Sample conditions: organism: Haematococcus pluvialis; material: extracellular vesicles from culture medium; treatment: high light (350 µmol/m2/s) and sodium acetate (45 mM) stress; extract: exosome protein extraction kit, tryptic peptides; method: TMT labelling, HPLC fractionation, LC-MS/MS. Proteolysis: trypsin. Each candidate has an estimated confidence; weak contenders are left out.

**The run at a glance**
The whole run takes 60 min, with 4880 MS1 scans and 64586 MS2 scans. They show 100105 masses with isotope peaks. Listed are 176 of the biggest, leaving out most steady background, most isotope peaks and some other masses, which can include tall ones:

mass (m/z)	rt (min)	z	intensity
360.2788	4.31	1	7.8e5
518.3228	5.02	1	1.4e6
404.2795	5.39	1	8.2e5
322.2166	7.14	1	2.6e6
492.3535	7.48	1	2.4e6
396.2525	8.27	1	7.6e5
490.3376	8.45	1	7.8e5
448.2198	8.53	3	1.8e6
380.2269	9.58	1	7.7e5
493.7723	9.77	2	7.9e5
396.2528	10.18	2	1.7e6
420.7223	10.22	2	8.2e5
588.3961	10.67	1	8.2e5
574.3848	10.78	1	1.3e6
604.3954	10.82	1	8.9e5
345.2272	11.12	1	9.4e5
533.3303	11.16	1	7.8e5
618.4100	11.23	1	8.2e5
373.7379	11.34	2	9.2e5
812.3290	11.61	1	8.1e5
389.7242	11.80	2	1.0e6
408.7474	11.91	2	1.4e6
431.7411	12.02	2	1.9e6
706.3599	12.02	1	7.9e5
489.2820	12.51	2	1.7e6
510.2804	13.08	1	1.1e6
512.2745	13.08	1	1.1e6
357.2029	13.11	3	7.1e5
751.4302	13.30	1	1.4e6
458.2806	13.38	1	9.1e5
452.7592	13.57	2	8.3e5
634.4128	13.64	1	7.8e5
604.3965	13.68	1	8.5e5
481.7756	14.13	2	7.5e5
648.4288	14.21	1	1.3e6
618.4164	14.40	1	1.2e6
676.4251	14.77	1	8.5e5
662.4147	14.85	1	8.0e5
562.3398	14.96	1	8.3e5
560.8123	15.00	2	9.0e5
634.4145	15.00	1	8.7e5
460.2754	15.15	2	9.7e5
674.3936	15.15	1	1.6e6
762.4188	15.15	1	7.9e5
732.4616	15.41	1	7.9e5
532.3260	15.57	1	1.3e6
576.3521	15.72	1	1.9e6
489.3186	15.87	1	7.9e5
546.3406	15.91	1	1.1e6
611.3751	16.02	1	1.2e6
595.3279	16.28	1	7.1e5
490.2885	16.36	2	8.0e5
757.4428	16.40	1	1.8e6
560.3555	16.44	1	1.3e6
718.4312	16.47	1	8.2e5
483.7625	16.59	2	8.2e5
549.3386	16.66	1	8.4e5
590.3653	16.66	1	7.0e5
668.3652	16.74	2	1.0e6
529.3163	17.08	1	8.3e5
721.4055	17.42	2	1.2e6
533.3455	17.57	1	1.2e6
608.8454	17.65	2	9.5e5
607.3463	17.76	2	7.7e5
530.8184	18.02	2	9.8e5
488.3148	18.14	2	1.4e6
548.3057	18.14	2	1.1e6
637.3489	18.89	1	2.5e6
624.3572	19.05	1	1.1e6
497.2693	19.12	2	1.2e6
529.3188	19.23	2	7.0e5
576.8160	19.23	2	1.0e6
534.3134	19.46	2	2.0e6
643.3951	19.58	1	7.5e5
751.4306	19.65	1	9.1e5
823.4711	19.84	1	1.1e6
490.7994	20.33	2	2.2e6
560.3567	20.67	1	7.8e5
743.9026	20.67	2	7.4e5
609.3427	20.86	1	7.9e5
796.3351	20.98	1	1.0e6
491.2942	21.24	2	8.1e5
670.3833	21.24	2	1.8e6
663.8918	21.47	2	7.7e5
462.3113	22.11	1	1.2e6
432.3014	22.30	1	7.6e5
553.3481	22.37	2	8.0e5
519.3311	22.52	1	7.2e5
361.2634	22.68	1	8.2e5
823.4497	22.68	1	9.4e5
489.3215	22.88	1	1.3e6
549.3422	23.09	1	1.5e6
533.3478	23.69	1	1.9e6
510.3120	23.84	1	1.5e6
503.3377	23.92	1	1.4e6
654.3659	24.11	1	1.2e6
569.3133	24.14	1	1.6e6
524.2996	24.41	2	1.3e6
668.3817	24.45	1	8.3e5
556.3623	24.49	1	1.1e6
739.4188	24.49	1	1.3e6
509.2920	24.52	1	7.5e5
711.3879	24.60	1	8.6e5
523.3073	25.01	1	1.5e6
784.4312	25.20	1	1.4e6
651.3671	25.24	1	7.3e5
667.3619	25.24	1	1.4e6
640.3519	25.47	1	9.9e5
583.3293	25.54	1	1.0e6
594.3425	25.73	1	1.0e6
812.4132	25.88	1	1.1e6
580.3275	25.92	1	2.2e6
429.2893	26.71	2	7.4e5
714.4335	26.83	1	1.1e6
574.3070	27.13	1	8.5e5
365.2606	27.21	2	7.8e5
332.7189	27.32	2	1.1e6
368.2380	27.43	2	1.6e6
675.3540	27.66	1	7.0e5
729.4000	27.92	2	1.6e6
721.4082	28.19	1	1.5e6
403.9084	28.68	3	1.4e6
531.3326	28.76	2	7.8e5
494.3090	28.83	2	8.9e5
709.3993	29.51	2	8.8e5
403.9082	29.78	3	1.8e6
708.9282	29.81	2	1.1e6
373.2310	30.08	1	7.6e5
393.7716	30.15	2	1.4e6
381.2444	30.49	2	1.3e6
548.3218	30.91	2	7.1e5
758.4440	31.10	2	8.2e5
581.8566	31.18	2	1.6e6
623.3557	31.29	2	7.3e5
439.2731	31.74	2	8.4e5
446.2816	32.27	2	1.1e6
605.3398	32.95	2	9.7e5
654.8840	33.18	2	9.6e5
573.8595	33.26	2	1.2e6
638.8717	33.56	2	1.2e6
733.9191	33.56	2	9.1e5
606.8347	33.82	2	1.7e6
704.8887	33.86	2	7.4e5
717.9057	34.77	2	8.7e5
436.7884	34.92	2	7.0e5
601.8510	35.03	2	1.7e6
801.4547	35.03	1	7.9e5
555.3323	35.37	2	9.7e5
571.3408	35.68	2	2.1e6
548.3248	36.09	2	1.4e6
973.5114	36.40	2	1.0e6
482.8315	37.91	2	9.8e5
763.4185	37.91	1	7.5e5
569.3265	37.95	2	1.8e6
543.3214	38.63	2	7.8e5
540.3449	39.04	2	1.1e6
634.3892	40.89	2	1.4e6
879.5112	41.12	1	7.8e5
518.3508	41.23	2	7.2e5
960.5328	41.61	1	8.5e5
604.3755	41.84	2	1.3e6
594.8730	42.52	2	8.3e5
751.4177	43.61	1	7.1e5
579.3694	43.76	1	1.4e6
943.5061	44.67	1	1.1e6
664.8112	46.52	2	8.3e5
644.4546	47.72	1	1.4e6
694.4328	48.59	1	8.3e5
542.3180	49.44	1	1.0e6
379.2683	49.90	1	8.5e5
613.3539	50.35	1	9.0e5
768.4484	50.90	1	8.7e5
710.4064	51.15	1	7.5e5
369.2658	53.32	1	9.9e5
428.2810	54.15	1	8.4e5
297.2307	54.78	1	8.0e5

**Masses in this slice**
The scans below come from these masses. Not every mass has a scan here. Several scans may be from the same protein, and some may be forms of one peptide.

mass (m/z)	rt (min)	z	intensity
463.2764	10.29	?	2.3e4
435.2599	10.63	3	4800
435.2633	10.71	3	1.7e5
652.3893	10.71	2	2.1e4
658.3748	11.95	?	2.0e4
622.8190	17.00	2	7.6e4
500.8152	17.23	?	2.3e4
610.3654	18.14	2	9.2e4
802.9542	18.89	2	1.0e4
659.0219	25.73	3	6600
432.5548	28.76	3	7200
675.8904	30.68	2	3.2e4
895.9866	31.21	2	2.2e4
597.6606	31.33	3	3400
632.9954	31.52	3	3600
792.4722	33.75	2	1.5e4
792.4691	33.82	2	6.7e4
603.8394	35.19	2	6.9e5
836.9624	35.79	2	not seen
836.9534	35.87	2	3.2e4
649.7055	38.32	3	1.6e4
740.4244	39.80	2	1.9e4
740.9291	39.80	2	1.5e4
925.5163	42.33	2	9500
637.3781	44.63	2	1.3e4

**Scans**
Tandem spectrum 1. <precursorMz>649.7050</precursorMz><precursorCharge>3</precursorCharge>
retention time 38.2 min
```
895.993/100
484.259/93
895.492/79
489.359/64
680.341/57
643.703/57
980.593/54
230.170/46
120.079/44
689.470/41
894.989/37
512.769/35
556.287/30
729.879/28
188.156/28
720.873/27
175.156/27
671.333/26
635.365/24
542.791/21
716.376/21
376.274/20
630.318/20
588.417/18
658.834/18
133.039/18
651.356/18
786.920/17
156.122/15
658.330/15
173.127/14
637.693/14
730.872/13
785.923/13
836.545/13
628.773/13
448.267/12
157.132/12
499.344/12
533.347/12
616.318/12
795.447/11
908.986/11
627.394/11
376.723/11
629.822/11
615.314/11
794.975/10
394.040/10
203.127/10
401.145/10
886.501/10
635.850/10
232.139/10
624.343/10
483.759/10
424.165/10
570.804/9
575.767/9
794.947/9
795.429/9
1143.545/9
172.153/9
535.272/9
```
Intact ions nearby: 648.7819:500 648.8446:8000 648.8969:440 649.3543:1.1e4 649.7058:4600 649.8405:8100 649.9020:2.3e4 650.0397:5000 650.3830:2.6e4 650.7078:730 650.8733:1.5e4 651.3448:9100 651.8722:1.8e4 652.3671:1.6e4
Rank 1: none found

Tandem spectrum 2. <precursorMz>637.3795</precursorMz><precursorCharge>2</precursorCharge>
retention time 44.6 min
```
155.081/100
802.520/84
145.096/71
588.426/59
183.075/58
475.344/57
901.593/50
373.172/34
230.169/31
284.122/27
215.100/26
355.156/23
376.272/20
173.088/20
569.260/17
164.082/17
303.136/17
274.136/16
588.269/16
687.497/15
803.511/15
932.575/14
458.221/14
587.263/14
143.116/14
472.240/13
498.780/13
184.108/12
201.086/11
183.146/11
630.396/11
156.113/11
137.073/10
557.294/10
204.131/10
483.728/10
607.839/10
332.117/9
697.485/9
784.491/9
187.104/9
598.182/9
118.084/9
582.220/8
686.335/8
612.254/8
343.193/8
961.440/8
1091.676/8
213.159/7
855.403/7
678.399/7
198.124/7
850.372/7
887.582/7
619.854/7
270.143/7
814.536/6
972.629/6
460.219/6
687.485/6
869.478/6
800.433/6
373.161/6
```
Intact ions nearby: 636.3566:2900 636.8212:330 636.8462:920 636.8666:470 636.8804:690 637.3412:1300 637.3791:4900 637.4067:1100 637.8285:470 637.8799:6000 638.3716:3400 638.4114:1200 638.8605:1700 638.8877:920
Rank 1: [+42.0106]-SATAVDVLVK[+229.1629] [confident]
Protein: Hemerythrin domain-containing protein (HaLaN_21773, A0A699ZZ10, Haematococcus lacustris)
Peaks accounted for:
* 376.272 = y1
* 475.344 = y2
* 588.426 = y3
* 687.497 = y4
* 802.520 = y5
* 901.593 = y6
* 972.629 = y7
* 201.086 = b2
* 373.172 = b4
* 472.240 = b5
* 587.263 = b6
* 686.335 = b7
* 183.075 = b2-H2O
* 284.122 = b3-H2O
* 355.156 = b4-H2O
* 569.260 = b6-H2O
* 274.136 = a3
* 213.159 = VL internal
* 230.169 = intact tag

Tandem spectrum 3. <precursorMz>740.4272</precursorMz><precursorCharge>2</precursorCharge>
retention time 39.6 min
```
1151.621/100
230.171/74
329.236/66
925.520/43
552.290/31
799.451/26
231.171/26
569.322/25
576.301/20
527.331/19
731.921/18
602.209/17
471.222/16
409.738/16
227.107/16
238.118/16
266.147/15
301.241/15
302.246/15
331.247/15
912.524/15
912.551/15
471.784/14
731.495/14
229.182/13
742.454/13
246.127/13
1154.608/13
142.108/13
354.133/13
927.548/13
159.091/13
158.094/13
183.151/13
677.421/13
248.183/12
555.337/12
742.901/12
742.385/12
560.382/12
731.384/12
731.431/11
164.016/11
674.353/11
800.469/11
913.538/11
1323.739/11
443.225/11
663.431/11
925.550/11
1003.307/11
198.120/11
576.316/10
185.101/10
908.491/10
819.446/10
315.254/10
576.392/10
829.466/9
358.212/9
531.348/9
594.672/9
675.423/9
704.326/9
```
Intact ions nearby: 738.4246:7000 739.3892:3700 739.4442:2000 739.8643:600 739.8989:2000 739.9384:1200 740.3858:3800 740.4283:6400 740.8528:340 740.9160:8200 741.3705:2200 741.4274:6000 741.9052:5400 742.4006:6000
Rank 1: [+229.1629]-VPEPFIPPAGAR [fairly confident]
Protein: tryptophan--tRNA ligase (HaLaN_03205, A0A699YDP1, Haematococcus lacustris)
Peaks accounted for:
* 925.520 = y9
* 1151.621 = y11
* 576.316 = y11²⁺
* 329.236 = b1
* 555.337 = b3
* 799.451 = b5
* 912.551 = b6
* 158.094 = y1-NH3
* 908.491 = y9-NH3
* 301.241 = a1
* 527.331 = a3
* 731.431 = p-H2O²⁺
* 731.921 = p-NH3²⁺
* 358.212 = PFI internal
* 471.222 = PEPF internal
* 230.171 = intact tag

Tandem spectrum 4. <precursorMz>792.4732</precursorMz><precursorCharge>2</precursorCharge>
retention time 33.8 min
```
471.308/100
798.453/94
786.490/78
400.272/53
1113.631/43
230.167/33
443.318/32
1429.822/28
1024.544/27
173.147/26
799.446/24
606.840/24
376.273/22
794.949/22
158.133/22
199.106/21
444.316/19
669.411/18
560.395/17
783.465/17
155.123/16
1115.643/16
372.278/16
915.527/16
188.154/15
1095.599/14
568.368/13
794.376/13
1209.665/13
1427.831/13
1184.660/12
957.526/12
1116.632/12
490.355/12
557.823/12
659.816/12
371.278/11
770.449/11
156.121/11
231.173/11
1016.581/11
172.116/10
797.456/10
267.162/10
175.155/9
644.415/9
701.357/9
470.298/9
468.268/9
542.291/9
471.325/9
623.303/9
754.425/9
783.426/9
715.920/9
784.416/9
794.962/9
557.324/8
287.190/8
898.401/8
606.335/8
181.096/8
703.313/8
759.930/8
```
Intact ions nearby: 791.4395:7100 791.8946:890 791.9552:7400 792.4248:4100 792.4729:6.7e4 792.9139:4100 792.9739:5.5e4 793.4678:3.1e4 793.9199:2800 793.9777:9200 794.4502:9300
Rank 1: [+229.1629]-GLAPTEPEALK[+229.1629] [confident]
Protein: Chlorophyll a-b binding protein, chloroplastic (HaLaN_23126, A0A699ZVJ9, Haematococcus lacustris)
Peaks accounted for:
* 376.273 = y1
* 560.395 = y3
* 786.490 = y5
* 915.527 = y6
* 1016.581 = y7
* 1113.631 = y8
* 557.324 = y8²⁺
* 1184.660 = y9
* 287.190 = b1
* 400.272 = b2
* 471.308 = b3
* 568.368 = b4
* 669.411 = b5
* 798.453 = b6
* 1024.544 = b8
* 1095.599 = b9
* 372.278 = a2
* 443.318 = a3
* 783.465 = p-H2O²⁺
* 181.096 = PT-H2O internal
* 199.106 = PT internal
* 230.167 = intact tag

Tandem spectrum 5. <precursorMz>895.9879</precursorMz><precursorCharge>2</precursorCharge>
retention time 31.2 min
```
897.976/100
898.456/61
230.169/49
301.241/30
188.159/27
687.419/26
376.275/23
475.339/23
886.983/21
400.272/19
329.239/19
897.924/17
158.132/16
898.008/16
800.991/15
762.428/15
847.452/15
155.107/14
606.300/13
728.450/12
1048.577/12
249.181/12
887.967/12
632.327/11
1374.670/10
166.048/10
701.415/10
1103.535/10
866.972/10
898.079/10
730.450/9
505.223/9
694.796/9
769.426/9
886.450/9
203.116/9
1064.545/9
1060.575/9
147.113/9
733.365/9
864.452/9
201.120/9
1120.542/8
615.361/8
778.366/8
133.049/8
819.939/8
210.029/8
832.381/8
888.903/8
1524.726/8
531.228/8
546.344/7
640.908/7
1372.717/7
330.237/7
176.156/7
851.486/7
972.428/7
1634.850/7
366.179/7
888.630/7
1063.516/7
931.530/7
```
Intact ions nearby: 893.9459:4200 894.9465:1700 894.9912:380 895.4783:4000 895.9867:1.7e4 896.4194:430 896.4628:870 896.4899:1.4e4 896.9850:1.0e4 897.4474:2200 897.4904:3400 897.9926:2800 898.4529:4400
Rank 1: [+229.1629]-VAQSLESC[+57.0215]PDVK[+229.1629] [confident]
Protein: DEAD box RNA helicase (HaLaN_16122, A0A699ZCV3, Haematococcus lacustris)
Peaks accounted for:
* 376.275 = y1
* 475.339 = y2
* 687.419 = y4
* 847.452 = y5
* 1063.516 = y7
* 632.327 = y9²⁺
* 329.239 = b1
* 400.272 = b2
* 615.361 = b4
* 728.450 = b5
* 1374.670 = y10-NH3
* 301.241 = a1
* 886.983 = p-H2O²⁺
* 230.169 = intact tag

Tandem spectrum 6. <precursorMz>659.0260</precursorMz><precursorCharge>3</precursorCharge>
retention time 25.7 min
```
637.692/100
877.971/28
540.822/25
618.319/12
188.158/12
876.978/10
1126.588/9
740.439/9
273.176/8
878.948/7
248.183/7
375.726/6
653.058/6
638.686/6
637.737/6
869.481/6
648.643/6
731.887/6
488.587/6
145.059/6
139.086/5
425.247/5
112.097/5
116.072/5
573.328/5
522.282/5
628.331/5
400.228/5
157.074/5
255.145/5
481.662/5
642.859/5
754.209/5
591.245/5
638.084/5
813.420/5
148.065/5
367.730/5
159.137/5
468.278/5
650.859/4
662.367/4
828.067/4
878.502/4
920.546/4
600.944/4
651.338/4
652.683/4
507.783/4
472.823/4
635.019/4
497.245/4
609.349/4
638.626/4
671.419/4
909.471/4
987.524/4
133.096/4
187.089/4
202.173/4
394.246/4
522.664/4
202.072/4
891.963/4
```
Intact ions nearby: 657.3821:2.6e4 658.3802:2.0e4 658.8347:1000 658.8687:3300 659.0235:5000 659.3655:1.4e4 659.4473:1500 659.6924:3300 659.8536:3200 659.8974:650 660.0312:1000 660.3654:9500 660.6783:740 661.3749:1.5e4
Rank 1: [+229.1629]-M[+15.9949]K[+229.1629]DEGAELNLQPR [fairly confident]
Protein: SEC7 domain-containing protein (HaLaN_09931, A0A699ZEI7, Haematococcus lacustris)
Peaks accounted for:
* 400.228 = y3
* 740.439 = y6
* 869.481 = y7
* 1126.588 = y10
* 367.730 = b2²⁺
* 425.247 = b3²⁺
* 618.319 = b7²⁺
* 731.887 = b9²⁺
* 255.145 = y2-NH3
* 637.692 = p-CH4SO³⁺

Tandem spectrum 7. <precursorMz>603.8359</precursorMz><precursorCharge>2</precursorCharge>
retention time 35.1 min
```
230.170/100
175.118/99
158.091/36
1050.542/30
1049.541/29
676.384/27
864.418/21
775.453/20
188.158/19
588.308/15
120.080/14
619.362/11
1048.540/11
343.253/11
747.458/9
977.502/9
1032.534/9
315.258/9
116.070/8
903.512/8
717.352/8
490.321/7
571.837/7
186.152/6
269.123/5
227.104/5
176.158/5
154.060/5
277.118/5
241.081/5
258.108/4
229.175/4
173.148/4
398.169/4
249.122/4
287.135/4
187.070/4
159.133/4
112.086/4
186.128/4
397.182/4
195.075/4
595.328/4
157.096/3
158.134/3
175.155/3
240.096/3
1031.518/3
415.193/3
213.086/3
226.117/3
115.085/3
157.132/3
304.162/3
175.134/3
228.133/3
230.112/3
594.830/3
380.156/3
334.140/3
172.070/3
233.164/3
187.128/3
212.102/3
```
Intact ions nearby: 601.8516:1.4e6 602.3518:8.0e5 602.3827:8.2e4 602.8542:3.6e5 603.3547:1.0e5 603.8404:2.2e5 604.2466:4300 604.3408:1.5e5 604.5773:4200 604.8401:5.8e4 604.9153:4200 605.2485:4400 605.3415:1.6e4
Rank 1: [+229.1629]-LFEGVQER [confident]
Protein: Large ribosomal subunit protein bL17c (HaLaN_22780, A0A699ZQE4, Haematococcus lacustris)
Peaks accounted for:
* 175.118 = y1
* 304.162 = y2
* 588.308 = y5
* 717.352 = y6
* 864.418 = y7
* 343.253 = b1
* 490.321 = b2
* 619.362 = b3
* 676.384 = b4
* 775.453 = b5
* 903.512 = b6
* 158.091 = y1-NH3
* 287.135 = y2-NH3
* 415.193 = y3-NH3
* 315.258 = a1
* 747.458 = a5
* 594.830 = p-H2O²⁺
* 595.328 = p-NH3²⁺
* 157.096 = GV internal
* 187.070 = EG internal
* 228.133 = VQ internal
* 230.112 = QE-CO internal
* 240.096 = QE-H2O internal
* 249.122 = FE-CO internal
* 258.108 = QE internal
* 277.118 = FE internal
* 334.140 = FEG internal
* 112.086 = imm(R-NH3)
* 120.080 = imm(F)
* 230.170 = intact tag

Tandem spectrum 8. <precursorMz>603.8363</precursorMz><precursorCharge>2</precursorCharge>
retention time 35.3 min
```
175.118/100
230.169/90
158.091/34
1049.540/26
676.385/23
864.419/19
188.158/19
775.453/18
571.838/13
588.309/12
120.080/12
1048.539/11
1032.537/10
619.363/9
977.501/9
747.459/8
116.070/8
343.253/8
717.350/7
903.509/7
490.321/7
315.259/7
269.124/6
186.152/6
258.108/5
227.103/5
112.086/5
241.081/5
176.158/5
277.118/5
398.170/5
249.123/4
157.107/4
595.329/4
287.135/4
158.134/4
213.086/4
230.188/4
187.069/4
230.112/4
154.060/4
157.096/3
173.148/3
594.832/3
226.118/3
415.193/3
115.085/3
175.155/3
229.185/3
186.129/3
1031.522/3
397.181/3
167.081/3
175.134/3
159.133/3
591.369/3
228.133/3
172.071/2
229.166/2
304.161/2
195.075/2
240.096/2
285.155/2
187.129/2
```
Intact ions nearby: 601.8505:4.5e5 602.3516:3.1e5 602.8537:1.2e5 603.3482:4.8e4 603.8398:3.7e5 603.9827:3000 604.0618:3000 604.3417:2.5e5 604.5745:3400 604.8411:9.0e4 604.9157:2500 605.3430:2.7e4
The same precursor as scan 7 and at about the same time. Shared peaks include scan 7's b4, b5, b6, y1, y2, y5, y6 and y7.
Rank 1: [+229.1629]-LFEGVQER [confident]
Protein: Large ribosomal subunit protein bL17c (HaLaN_22780, A0A699ZQE4, Haematococcus lacustris)
Peaks accounted for:
* 175.118 = y1
* 304.161 = y2
* 588.309 = y5
* 717.350 = y6
* 864.419 = y7
* 343.253 = b1
* 490.321 = b2
* 619.363 = b3
* 676.385 = b4
* 775.453 = b5
* 903.509 = b6
* 157.107 = y1-H2O
* 158.091 = y1-NH3
* 287.135 = y2-NH3
* 415.193 = y3-NH3
* 315.259 = a1
* 591.369 = a3
* 747.459 = a5
* 594.832 = p-H2O²⁺
* 157.096 = GV internal
* 187.069 = EG internal
* 228.133 = VQ internal
* 230.112 = QE-CO internal
* 240.096 = QE-H2O internal
* 249.123 = FE-CO internal
* 258.108 = QE internal
* 277.118 = FE internal
* 285.155 = GVQ internal
* 112.086 = imm(R-NH3)
* 120.080 = imm(F)
* 230.169 = intact tag
* 595.329 = p-H2O²⁺ 13C

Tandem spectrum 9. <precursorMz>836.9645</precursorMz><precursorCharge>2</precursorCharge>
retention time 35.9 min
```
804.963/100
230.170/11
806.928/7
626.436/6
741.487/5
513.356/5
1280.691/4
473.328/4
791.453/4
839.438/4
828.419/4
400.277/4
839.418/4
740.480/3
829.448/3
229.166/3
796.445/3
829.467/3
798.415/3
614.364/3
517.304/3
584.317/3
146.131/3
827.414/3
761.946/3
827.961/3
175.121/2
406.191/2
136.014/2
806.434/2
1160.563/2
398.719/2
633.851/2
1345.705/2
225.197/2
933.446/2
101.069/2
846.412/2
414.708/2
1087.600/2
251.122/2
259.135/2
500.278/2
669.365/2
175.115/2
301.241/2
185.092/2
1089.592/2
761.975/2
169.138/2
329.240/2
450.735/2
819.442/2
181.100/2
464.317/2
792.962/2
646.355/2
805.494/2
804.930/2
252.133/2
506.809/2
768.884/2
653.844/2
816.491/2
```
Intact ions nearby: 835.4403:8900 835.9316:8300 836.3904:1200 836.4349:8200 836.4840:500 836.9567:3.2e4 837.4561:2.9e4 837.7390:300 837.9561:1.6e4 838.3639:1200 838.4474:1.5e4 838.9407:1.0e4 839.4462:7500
Rank 1: [+229.1629]-VALLNAEM[+15.9949]PVNTR [fairly confident]
Protein: RNA helicase (HaLaN_18415, A0A699ZNJ6, Haematococcus lacustris)
Peaks accounted for:
* 175.121 = y1
* 933.446 = y8
* 1160.563 = y10
* 329.240 = b1
* 400.277 = b2
* 513.356 = b3
* 626.436 = b4
* 740.480 = b5
* 1087.600 = b8
* 669.365 = y6-CH4SO
* 798.415 = y7-CH4SO
* 1280.691 = y12-CH4SO
* 301.241 = a1
* 804.963 = p-CH4SO²⁺
* 827.961 = p-H2O²⁺
* 230.170 = intact tag

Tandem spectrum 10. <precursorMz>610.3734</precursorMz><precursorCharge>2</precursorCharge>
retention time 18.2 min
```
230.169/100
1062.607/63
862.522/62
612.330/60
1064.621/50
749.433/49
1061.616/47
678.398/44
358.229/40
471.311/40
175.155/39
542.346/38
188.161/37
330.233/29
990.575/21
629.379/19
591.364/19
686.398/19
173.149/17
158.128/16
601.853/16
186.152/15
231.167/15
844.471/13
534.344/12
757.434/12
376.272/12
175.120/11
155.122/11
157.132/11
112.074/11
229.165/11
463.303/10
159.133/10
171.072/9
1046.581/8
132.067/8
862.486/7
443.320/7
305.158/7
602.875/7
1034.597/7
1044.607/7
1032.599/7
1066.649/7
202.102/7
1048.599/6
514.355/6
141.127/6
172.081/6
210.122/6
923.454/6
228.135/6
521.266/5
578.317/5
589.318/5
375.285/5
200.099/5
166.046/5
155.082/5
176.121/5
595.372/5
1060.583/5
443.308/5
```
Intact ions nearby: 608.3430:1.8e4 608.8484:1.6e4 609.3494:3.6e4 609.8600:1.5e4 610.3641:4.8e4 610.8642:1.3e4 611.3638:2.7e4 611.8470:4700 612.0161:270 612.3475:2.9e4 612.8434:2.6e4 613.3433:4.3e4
Rank 1: [+229.1629]-QLASGASK[+229.1629] [confident]
Protein: tryptophan--tRNA ligase (HaLaN_03205, A0A699YDP1, Haematococcus lacustris)
Peaks accounted for:
* 376.272 = y1
* 463.303 = y2
* 534.344 = y3
* 591.364 = y4
* 678.398 = y5
* 749.433 = y6
* 862.522 = y7
* 358.229 = b1
* 471.311 = b2
* 542.346 = b3
* 629.379 = b4
* 686.398 = b5
* 757.434 = b6
* 844.471 = b7
* 330.233 = a1
* 443.320 = a2
* 514.355 = a3
* 601.853 = p-NH3²⁺
* 230.169 = intact tag

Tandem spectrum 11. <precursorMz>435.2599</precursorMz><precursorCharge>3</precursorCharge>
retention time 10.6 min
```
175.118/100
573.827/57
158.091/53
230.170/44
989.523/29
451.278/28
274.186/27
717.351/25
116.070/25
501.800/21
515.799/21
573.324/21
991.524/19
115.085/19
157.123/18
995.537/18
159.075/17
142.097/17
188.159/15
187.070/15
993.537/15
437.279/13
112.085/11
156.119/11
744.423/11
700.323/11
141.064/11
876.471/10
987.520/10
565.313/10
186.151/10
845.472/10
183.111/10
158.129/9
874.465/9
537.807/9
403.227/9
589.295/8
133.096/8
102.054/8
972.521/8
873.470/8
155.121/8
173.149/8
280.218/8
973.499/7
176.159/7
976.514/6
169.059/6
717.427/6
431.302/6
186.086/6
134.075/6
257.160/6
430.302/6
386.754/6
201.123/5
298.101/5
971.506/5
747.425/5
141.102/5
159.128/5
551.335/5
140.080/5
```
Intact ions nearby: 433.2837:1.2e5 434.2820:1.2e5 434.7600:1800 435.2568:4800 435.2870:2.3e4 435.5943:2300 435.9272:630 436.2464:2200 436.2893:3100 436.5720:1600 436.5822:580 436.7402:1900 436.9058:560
Rank 1: [+229.1629]-K[+229.1629]QGEEVR [fairly confident]
Protein: tryptophan--tRNA ligase (HaLaN_03205, A0A699YDP1, Haematococcus lacustris)
Peaks accounted for:
* 175.118 = y1
* 274.186 = y2
* 403.227 = y3
* 589.295 = y5
* 717.351 = y6
* 386.754 = b3²⁺
* 451.278 = b4²⁺
* 515.799 = b5²⁺
* 158.091 = y1-NH3
* 257.160 = y2-NH3
* 700.323 = y6-NH3
* 102.054 = imm(E)
* 112.085 = imm(R-NH3)
* 230.170 = intact tag

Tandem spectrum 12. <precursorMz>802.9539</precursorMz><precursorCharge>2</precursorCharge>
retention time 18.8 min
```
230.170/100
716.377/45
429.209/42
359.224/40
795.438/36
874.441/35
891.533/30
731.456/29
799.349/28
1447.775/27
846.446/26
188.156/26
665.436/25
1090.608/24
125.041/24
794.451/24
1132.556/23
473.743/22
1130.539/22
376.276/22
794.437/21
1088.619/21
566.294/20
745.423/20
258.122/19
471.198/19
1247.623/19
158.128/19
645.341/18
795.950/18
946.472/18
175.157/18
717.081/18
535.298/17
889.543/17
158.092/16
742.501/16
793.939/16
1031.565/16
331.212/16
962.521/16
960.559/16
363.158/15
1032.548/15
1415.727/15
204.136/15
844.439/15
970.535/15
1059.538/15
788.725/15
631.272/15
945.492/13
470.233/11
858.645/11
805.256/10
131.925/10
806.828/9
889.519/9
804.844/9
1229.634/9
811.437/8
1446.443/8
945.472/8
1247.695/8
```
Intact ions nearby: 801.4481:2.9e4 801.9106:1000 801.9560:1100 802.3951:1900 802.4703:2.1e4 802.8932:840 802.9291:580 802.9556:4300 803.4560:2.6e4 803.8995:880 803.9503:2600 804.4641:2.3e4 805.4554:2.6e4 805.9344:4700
Rank 1: [+229.1629]-EASQASAANAVK[+229.1629] [confident]
Protein: SpoU_methylase domain-containing protein (HaLaN_02687, A0A699YCG2, Haematococcus lacustris)
Peaks accounted for:
* 376.276 = y1
* 731.456 = y5
* 889.519 = y7
* 960.559 = y8
* 1088.619 = y9
* 645.341 = b4
* 716.377 = b5
* 874.441 = b7
* 945.492 = b8
* 1059.538 = b9
* 1229.634 = b11
* 331.212 = a1
* 846.446 = a7
* 793.939 = p-H2O²⁺
* 794.437 = p-NH3²⁺
* 230.170 = intact tag

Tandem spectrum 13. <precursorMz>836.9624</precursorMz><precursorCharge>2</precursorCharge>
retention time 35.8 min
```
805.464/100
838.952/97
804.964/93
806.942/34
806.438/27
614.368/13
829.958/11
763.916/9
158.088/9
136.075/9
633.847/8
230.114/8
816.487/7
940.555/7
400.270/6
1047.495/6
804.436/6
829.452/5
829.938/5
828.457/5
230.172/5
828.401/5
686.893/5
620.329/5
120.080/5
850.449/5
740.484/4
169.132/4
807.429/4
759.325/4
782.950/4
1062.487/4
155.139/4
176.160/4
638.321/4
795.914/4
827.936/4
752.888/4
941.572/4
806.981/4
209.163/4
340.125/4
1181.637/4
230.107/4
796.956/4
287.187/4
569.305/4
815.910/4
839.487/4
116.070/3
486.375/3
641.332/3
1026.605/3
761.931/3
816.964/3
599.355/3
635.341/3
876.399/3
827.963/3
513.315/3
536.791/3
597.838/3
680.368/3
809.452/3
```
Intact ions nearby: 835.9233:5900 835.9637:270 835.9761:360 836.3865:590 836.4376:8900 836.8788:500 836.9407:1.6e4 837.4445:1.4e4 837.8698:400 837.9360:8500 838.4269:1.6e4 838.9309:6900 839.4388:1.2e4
Rank 1: [+229.1629]-VALLNAEM[+15.9949]PVNTR [fairly confident]
Protein: RNA helicase (HaLaN_18415, A0A699ZNJ6, Haematococcus lacustris)
Peaks accounted for:
* 1047.495 = y9
* 400.270 = b2
* 740.484 = b5
* 940.555 = b7
* 569.305 = y5-NH3
* 804.964 = p-CH4SO²⁺
* 827.963 = p-H2O²⁺
* 828.457 = p-NH3²⁺
* 230.172 = intact tag
* 805.464 = p-CH4SO²⁺ 13C

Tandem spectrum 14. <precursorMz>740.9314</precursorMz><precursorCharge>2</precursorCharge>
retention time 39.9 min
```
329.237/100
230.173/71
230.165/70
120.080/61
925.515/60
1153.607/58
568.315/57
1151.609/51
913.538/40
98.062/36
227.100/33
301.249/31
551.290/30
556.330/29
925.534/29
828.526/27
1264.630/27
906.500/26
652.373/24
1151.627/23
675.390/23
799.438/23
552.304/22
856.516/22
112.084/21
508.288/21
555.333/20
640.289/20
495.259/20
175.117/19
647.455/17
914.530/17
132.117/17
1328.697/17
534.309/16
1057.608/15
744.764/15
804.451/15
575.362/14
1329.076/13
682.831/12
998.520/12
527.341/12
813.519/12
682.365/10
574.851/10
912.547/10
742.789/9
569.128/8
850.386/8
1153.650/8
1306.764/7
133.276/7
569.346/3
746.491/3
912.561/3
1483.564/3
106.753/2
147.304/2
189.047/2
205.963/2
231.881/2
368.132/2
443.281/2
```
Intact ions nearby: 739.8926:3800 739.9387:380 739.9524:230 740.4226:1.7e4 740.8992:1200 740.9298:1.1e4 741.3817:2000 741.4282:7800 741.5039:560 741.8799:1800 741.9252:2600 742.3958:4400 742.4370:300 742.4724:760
Rank 1: [+229.1629]-VPEPFIPPAGAR selected as M+1 [doubtful]
Protein: tryptophan--tRNA ligase (HaLaN_03205, A0A699YDP1, Haematococcus lacustris), if the peptide is right
Peaks accounted for:
* 175.117 = y1
* 568.315 = y6
* 925.534 = y9
* 1151.627 = y11
* 329.237 = b1
* 555.333 = b3
* 912.547 = b6
* 551.290 = y6-NH3
* 301.249 = a1
* 527.341 = a3
* 120.080 = imm(F)

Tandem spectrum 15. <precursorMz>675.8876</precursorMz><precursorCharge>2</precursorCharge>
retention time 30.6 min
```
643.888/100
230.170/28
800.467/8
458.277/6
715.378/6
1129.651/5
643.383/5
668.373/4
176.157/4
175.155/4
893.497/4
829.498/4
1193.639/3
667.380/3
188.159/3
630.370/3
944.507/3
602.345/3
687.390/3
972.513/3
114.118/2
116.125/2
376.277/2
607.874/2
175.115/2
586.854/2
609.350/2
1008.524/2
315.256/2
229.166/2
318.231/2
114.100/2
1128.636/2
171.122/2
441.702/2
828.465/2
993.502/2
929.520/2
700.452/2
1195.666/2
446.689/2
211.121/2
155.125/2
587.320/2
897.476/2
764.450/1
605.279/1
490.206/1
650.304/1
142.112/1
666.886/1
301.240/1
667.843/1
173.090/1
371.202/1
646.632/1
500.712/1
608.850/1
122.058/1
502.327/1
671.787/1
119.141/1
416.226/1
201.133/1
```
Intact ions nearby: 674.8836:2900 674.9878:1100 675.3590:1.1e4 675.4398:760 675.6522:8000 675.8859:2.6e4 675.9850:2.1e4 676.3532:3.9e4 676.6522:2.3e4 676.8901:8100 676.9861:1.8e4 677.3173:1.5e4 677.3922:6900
Rank 1: [+229.1629]-LDEQLM[+15.9949]K[+229.1629] [fairly confident]
Protein: Charged multivesicular body protein 5 (HaLaN_29467, A0A6A0AD06, Haematococcus lacustris)
Peaks accounted for:
* 376.277 = y1
* 764.450 = y4
* 893.497 = y5
* 1008.524 = y6
* 458.277 = b2
* 587.320 = b3
* 715.378 = b4
* 828.465 = b5
* 700.452 = y4-CH4SO
* 829.498 = y5-CH4SO
* 315.256 = a1
* 687.390 = a4
* 800.467 = a5
* 643.888 = p-CH4SO²⁺
* 666.886 = p-H2O²⁺
* 667.380 = p-NH3²⁺
* 230.170 = intact tag

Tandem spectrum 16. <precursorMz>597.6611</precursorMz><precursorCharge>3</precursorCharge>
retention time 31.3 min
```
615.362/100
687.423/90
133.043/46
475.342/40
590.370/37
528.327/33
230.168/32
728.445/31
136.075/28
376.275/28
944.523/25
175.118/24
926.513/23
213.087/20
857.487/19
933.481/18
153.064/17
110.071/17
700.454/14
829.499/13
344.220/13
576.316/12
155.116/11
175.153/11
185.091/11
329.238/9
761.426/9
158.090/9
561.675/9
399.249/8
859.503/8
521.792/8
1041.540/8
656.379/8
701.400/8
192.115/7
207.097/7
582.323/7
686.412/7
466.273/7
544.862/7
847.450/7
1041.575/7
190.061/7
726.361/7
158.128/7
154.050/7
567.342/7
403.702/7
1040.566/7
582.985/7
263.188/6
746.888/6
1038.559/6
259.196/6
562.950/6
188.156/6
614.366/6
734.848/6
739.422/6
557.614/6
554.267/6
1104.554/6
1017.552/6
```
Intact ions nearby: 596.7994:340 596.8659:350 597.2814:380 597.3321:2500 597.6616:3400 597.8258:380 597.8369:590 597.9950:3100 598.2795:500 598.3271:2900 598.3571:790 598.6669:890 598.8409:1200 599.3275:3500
Same neutral mass as scan 5, at another charge and at about the same time. Shared peaks include that scan's b1, b4, b5, y1, y2, y4 and y5.
Rank 1: [+229.1629]-VAQSLESC[+57.0215]PDVK[+229.1629] [confident]
Protein: DEAD box RNA helicase (HaLaN_16122, A0A699ZCV3, Haematococcus lacustris)
Peaks accounted for:
* 376.275 = y1
* 475.342 = y2
* 590.370 = y3
* 687.423 = y4
* 847.450 = y5
* 329.238 = b1
* 615.362 = b4
* 728.445 = b5
* 857.487 = b6
* 944.523 = b7
* 1104.554 = b8
* 926.513 = b7-H2O
* 700.454 = a5
* 829.499 = a6
* 185.091 = PD-CO internal
* 213.087 = PD internal
* 133.043 = imm(C(cam))
* 230.168 = intact tag

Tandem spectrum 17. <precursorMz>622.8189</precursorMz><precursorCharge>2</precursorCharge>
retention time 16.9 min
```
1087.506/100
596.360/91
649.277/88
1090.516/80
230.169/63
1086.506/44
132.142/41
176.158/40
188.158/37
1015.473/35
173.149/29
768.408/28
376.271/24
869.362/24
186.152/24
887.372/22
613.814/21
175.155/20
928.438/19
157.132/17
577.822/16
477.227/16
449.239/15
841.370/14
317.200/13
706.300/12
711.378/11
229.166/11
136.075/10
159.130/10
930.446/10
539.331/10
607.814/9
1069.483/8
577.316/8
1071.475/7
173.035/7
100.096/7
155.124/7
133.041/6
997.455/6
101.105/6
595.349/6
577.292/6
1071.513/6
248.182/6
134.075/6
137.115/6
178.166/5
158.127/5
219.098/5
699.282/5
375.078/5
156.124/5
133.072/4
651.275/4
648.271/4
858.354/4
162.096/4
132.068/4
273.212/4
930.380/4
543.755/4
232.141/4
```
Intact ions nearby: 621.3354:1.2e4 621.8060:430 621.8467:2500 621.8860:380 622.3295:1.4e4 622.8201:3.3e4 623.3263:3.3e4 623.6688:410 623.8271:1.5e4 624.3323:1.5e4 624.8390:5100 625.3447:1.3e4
Rank 1: [+229.1629]-SC[+57.0215]GDGYK[+229.1629] [confident]
Protein: Prolyl 4-hydroxylase alpha subunit Fe(2+) 2OG dioxygenase domain-containing protein (HaLaN_18616, A0A699ZHA5, Haematococcus lacustris)
Peaks accounted for:
* 376.271 = y1
* 539.331 = y2
* 596.360 = y3
* 711.378 = y4
* 768.408 = y5
* 928.438 = y6
* 317.200 = b1
* 477.227 = b2
* 649.277 = b4
* 706.300 = b5
* 869.362 = b6
* 449.239 = a2
* 841.370 = a6
* 613.814 = p-H2O²⁺
* 133.041 = imm(C(cam))
* 136.075 = imm(Y)
* 230.169 = intact tag

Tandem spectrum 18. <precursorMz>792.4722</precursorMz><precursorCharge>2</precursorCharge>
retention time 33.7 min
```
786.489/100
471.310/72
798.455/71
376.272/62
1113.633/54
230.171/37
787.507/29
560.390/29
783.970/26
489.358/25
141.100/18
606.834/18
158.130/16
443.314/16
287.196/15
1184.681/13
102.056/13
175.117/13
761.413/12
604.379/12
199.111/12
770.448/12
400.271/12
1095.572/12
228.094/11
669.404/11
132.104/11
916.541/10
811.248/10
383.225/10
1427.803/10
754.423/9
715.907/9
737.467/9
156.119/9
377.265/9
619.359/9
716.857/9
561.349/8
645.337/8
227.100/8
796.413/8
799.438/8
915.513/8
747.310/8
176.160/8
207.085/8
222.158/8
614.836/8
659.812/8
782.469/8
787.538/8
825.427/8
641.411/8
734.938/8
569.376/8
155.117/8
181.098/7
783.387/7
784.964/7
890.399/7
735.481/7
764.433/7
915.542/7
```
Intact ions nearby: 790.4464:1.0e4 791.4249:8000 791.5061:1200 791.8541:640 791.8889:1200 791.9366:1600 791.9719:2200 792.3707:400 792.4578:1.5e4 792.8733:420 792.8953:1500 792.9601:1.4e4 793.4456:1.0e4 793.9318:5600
The same precursor as scan 4 and at about the same time. Shared peaks include that scan's b5, b6, y1, y3, y5, y6, y8 and y9.
Rank 1: [+229.1629]-GLAPTEPEALK[+229.1629] [confident]
Protein: Chlorophyll a-b binding protein, chloroplastic (HaLaN_23126, A0A699ZVJ9, Haematococcus lacustris)
Peaks accounted for:
* 376.272 = y1
* 489.358 = y2
* 560.390 = y3
* 786.489 = y5
* 915.542 = y6
* 1113.633 = y8
* 1184.681 = y9
* 287.196 = b1
* 400.271 = b2
* 471.310 = b3
* 669.404 = b5
* 798.455 = b6
* 1095.572 = b9
* 443.314 = a3
* 641.411 = a5
* 783.970 = p-NH3²⁺
* 227.100 = EP internal
* 383.225 = LAPT internal
* 102.056 = imm(E)
* 230.171 = intact tag

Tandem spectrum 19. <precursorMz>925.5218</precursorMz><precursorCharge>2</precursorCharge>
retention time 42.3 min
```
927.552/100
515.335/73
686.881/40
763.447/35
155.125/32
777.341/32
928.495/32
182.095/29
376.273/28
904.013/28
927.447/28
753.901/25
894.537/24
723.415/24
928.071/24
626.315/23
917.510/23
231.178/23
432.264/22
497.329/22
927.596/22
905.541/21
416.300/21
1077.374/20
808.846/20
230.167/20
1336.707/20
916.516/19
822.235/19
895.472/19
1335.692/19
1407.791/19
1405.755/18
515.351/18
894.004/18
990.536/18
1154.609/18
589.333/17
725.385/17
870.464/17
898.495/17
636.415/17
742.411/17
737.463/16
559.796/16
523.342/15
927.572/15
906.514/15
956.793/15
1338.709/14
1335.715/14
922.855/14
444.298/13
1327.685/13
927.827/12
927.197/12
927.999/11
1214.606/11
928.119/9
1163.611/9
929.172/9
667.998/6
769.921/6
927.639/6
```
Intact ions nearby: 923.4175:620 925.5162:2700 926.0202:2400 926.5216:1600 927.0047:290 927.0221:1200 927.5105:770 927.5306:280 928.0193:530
Rank 1: [+229.1629]-LTAPEEGGETIFK[+229.1629] [confident]
Protein: Prolyl 4-hydroxylase alpha subunit Fe(2+) 2OG dioxygenase domain-containing protein (HaLaN_18616, A0A699ZHA5, Haematococcus lacustris)
Peaks accounted for:
* 376.273 = y1
* 523.342 = y2
* 636.415 = y3
* 737.463 = y4
* 1335.692 = y10
* 444.298 = b2
* 515.335 = b3
* 870.464 = b6
* 1214.606 = b10
* 1327.685 = b11
* 906.514 = y6-NH3
* 497.329 = b3-H2O
* 723.415 = b5-H2O
* 416.300 = a2
* 916.516 = p-H2O²⁺
* 230.167 = intact tag
* 1336.707 = y10 13C

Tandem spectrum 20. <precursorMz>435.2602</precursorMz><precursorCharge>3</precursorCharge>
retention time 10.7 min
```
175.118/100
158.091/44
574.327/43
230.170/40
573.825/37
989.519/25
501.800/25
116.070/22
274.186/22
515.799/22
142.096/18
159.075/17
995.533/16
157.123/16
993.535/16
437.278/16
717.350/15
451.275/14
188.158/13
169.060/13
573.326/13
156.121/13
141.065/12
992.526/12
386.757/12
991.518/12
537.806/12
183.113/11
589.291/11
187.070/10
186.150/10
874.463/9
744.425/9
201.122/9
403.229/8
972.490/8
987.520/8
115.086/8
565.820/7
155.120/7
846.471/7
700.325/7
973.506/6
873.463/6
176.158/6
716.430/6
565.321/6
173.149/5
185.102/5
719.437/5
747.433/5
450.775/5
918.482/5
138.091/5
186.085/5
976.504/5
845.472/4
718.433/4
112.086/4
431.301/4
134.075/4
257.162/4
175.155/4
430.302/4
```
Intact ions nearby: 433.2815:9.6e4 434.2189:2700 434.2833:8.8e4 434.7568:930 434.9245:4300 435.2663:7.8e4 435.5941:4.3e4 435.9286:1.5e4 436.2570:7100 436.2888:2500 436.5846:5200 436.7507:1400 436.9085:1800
Same precursor as scan 11 and at about the same time. Shared peaks include that scan's b3²⁺, b4²⁺, b5²⁺, y1, y2, y3, y5 and y6.
Rank 1: [+229.1629]-K[+229.1629]QGEEVR [fairly confident]
Protein: tryptophan--tRNA ligase (HaLaN_03205, A0A699YDP1, Haematococcus lacustris)
Peaks accounted for:
* 175.118 = y1
* 274.186 = y2
* 403.229 = y3
* 589.291 = y5
* 717.350 = y6
* 386.757 = b3²⁺
* 451.275 = b4²⁺
* 515.799 = b5²⁺
* 158.091 = y1-NH3
* 257.162 = y2-NH3
* 700.325 = y6-NH3
* 112.086 = imm(R-NH3)
* 230.170 = intact tag

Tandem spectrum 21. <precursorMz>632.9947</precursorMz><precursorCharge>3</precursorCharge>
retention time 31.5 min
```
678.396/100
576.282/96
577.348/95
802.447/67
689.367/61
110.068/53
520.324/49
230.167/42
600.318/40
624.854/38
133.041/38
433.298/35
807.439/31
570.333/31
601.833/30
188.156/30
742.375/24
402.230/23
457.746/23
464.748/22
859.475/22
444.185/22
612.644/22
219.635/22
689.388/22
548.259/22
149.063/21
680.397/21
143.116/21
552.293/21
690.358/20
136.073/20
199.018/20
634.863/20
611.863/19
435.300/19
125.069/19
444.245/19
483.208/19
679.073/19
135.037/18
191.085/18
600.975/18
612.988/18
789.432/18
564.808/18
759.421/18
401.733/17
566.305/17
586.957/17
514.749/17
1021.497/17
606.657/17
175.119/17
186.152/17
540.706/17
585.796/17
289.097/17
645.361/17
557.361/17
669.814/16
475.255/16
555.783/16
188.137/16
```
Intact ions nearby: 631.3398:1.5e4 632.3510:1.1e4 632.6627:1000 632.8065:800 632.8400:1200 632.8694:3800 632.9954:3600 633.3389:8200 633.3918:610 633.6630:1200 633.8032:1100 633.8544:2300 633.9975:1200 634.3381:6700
Rank 1: [+229.1629]-SGSDILGC[+57.0215]AETGSGK[+229.1629] [confident]
Protein: DEAD box RNA helicase (HaLaN_16122, A0A699ZCV3, Haematococcus lacustris)
Peaks accounted for:
* 433.298 = y2
* 520.324 = y3
* 577.348 = y4
* 678.396 = y5
* 807.439 = y6
* 548.259 = y9²⁺
* 576.282 = b4
* 689.367 = b5
* 802.447 = b6
* 859.475 = b7
* 789.432 = y6-H2O
* 1021.497 = y8-NH3
* 289.097 = GC[+57.0215]A internal
* 133.041 = imm(C(cam))
* 230.167 = intact tag

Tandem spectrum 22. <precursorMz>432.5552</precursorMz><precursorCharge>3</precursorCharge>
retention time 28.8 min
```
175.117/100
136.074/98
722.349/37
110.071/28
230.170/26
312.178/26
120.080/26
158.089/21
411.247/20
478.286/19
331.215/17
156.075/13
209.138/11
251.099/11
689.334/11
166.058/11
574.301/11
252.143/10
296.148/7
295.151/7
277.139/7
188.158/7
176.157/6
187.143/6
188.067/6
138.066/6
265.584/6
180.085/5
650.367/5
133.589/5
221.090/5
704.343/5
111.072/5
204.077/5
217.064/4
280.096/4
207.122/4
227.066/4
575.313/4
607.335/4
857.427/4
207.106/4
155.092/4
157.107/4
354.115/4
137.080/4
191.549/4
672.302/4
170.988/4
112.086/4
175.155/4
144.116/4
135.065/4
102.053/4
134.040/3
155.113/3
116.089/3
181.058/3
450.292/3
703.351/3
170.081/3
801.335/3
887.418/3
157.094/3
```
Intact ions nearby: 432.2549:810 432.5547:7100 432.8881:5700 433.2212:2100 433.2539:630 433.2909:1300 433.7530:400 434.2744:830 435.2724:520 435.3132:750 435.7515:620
Rank 1: [+229.1629]-TFEDYVHR [confident]
Protein: DEAD box RNA helicase (HaLaN_16122, A0A699ZCV3, Haematococcus lacustris)
Peaks accounted for:
* 175.117 = y1
* 312.178 = y2
* 411.247 = y3
* 574.301 = y4
* 689.334 = y5
* 331.215 = b1
* 478.286 = b2
* 607.335 = b3
* 722.349 = b4
* 157.107 = y1-H2O
* 295.151 = y2-NH3
* 672.302 = y5-NH3
* 704.343 = b4-H2O
* 450.292 = a2
* 110.071 = imm(H)
* 112.086 = imm(R-NH3)
* 120.080 = imm(F)
* 136.074 = imm(Y)
* 230.170 = intact tag
* 111.072 = imm(H) 13C

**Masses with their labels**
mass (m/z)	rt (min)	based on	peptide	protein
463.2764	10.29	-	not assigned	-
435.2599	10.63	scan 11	[+229.1629]-K[+229.1629]QGEEVR	tryptophan--tRNA ligase (A0A699YDP1)
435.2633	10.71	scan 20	[+229.1629]-K[+229.1629]QGEEVR	tryptophan--tRNA ligase (A0A699YDP1)
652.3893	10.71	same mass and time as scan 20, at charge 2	[+229.1629]-K[+229.1629]QGEEVR	tryptophan--tRNA ligase (A0A699YDP1)
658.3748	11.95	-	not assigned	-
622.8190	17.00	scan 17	[+229.1629]-SC[+57.0215]GDGYK[+229.1629]	Prolyl 4-hydroxylase alpha subunit Fe(2+) 2OG dioxygenase domain-containing protein (A0A699ZHA5)
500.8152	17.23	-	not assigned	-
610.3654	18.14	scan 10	[+229.1629]-QLASGASK[+229.1629]	tryptophan--tRNA ligase (A0A699YDP1)
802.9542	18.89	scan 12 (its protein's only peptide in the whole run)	[+229.1629]-EASQASAANAVK[+229.1629]	SpoU_methylase domain-containing protein (A0A699YCG2) (rests on one peptide)
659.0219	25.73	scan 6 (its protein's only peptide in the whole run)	[+229.1629]-M[+15.9949]K[+229.1629]DEGAELNLQPR	SEC7 domain-containing protein (A0A699ZEI7) (rests on one peptide)
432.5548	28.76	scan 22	[+229.1629]-TFEDYVHR	DEAD box RNA helicase (A0A699ZCV3)
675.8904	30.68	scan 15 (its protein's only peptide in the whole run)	[+229.1629]-LDEQLM[+15.9949]K[+229.1629]	Charged multivesicular body protein 5 (A0A6A0AD06) (rests on one peptide)
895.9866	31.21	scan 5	[+229.1629]-VAQSLESC[+57.0215]PDVK[+229.1629]	DEAD box RNA helicase (A0A699ZCV3)
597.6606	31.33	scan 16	[+229.1629]-VAQSLESC[+57.0215]PDVK[+229.1629]	DEAD box RNA helicase (A0A699ZCV3)
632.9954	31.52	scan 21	[+229.1629]-SGSDILGC[+57.0215]AETGSGK[+229.1629]	DEAD box RNA helicase (A0A699ZCV3)
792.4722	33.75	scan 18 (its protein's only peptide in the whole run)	[+229.1629]-GLAPTEPEALK[+229.1629]	Chlorophyll a-b binding protein, chloroplastic (A0A699ZVJ9) (rests on one peptide)
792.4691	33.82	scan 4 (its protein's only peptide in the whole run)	[+229.1629]-GLAPTEPEALK[+229.1629]	Chlorophyll a-b binding protein, chloroplastic (A0A699ZVJ9) (rests on one peptide)
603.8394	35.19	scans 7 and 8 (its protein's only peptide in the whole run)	[+229.1629]-LFEGVQER	Large ribosomal subunit protein bL17c (A0A699ZQE4) (rests on one peptide)
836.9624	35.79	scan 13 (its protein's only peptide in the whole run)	[+229.1629]-VALLNAEM[+15.9949]PVNTR	RNA helicase (A0A699ZNJ6) (rests on one peptide)
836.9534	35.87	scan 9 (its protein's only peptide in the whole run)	[+229.1629]-VALLNAEM[+15.9949]PVNTR	RNA helicase (A0A699ZNJ6) (rests on one peptide)
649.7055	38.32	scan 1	not assigned	-
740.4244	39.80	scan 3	[+229.1629]-VPEPFIPPAGAR	tryptophan--tRNA ligase (A0A699YDP1)
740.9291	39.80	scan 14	[+229.1629]-VPEPFIPPAGAR selected as M+1 (only a guess)	tryptophan--tRNA ligase (A0A699YDP1), if the peptide is right
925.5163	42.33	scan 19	[+229.1629]-LTAPEEGGETIFK[+229.1629]	Prolyl 4-hydroxylase alpha subunit Fe(2+) 2OG dioxygenase domain-containing protein (A0A699ZHA5)
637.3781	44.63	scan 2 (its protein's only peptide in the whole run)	[+42.0106]-SATAVDVLVK[+229.1629]	Hemerythrin domain-containing protein (A0A699ZZ10) (rests on one peptide)

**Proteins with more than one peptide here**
- Scans 3, 10, 11 and 20: 3 peptides of tryptophan--tRNA ligase (HaLaN_03205, A0A699YDP1, Haematococcus lacustris). These scans cover residues 130-136, 200-211 and 275-282 of its 428 residues. Scan 14 may belong here too.
- Scans 5, 16, 21 and 22: 3 peptides of DEAD box RNA helicase (HaLaN_16122, A0A699ZCV3, Haematococcus lacustris). These scans cover residues 197-211, 381-392 and 643-650 of its 759 residues.
- Scans 17 and 19: 2 peptides of Prolyl 4-hydroxylase alpha subunit Fe(2+) 2OG dioxygenase domain-containing protein (HaLaN_18616, A0A699ZHA5, Haematococcus lacustris). These scans cover residues 91-103 and 119-125 of its 125 residues.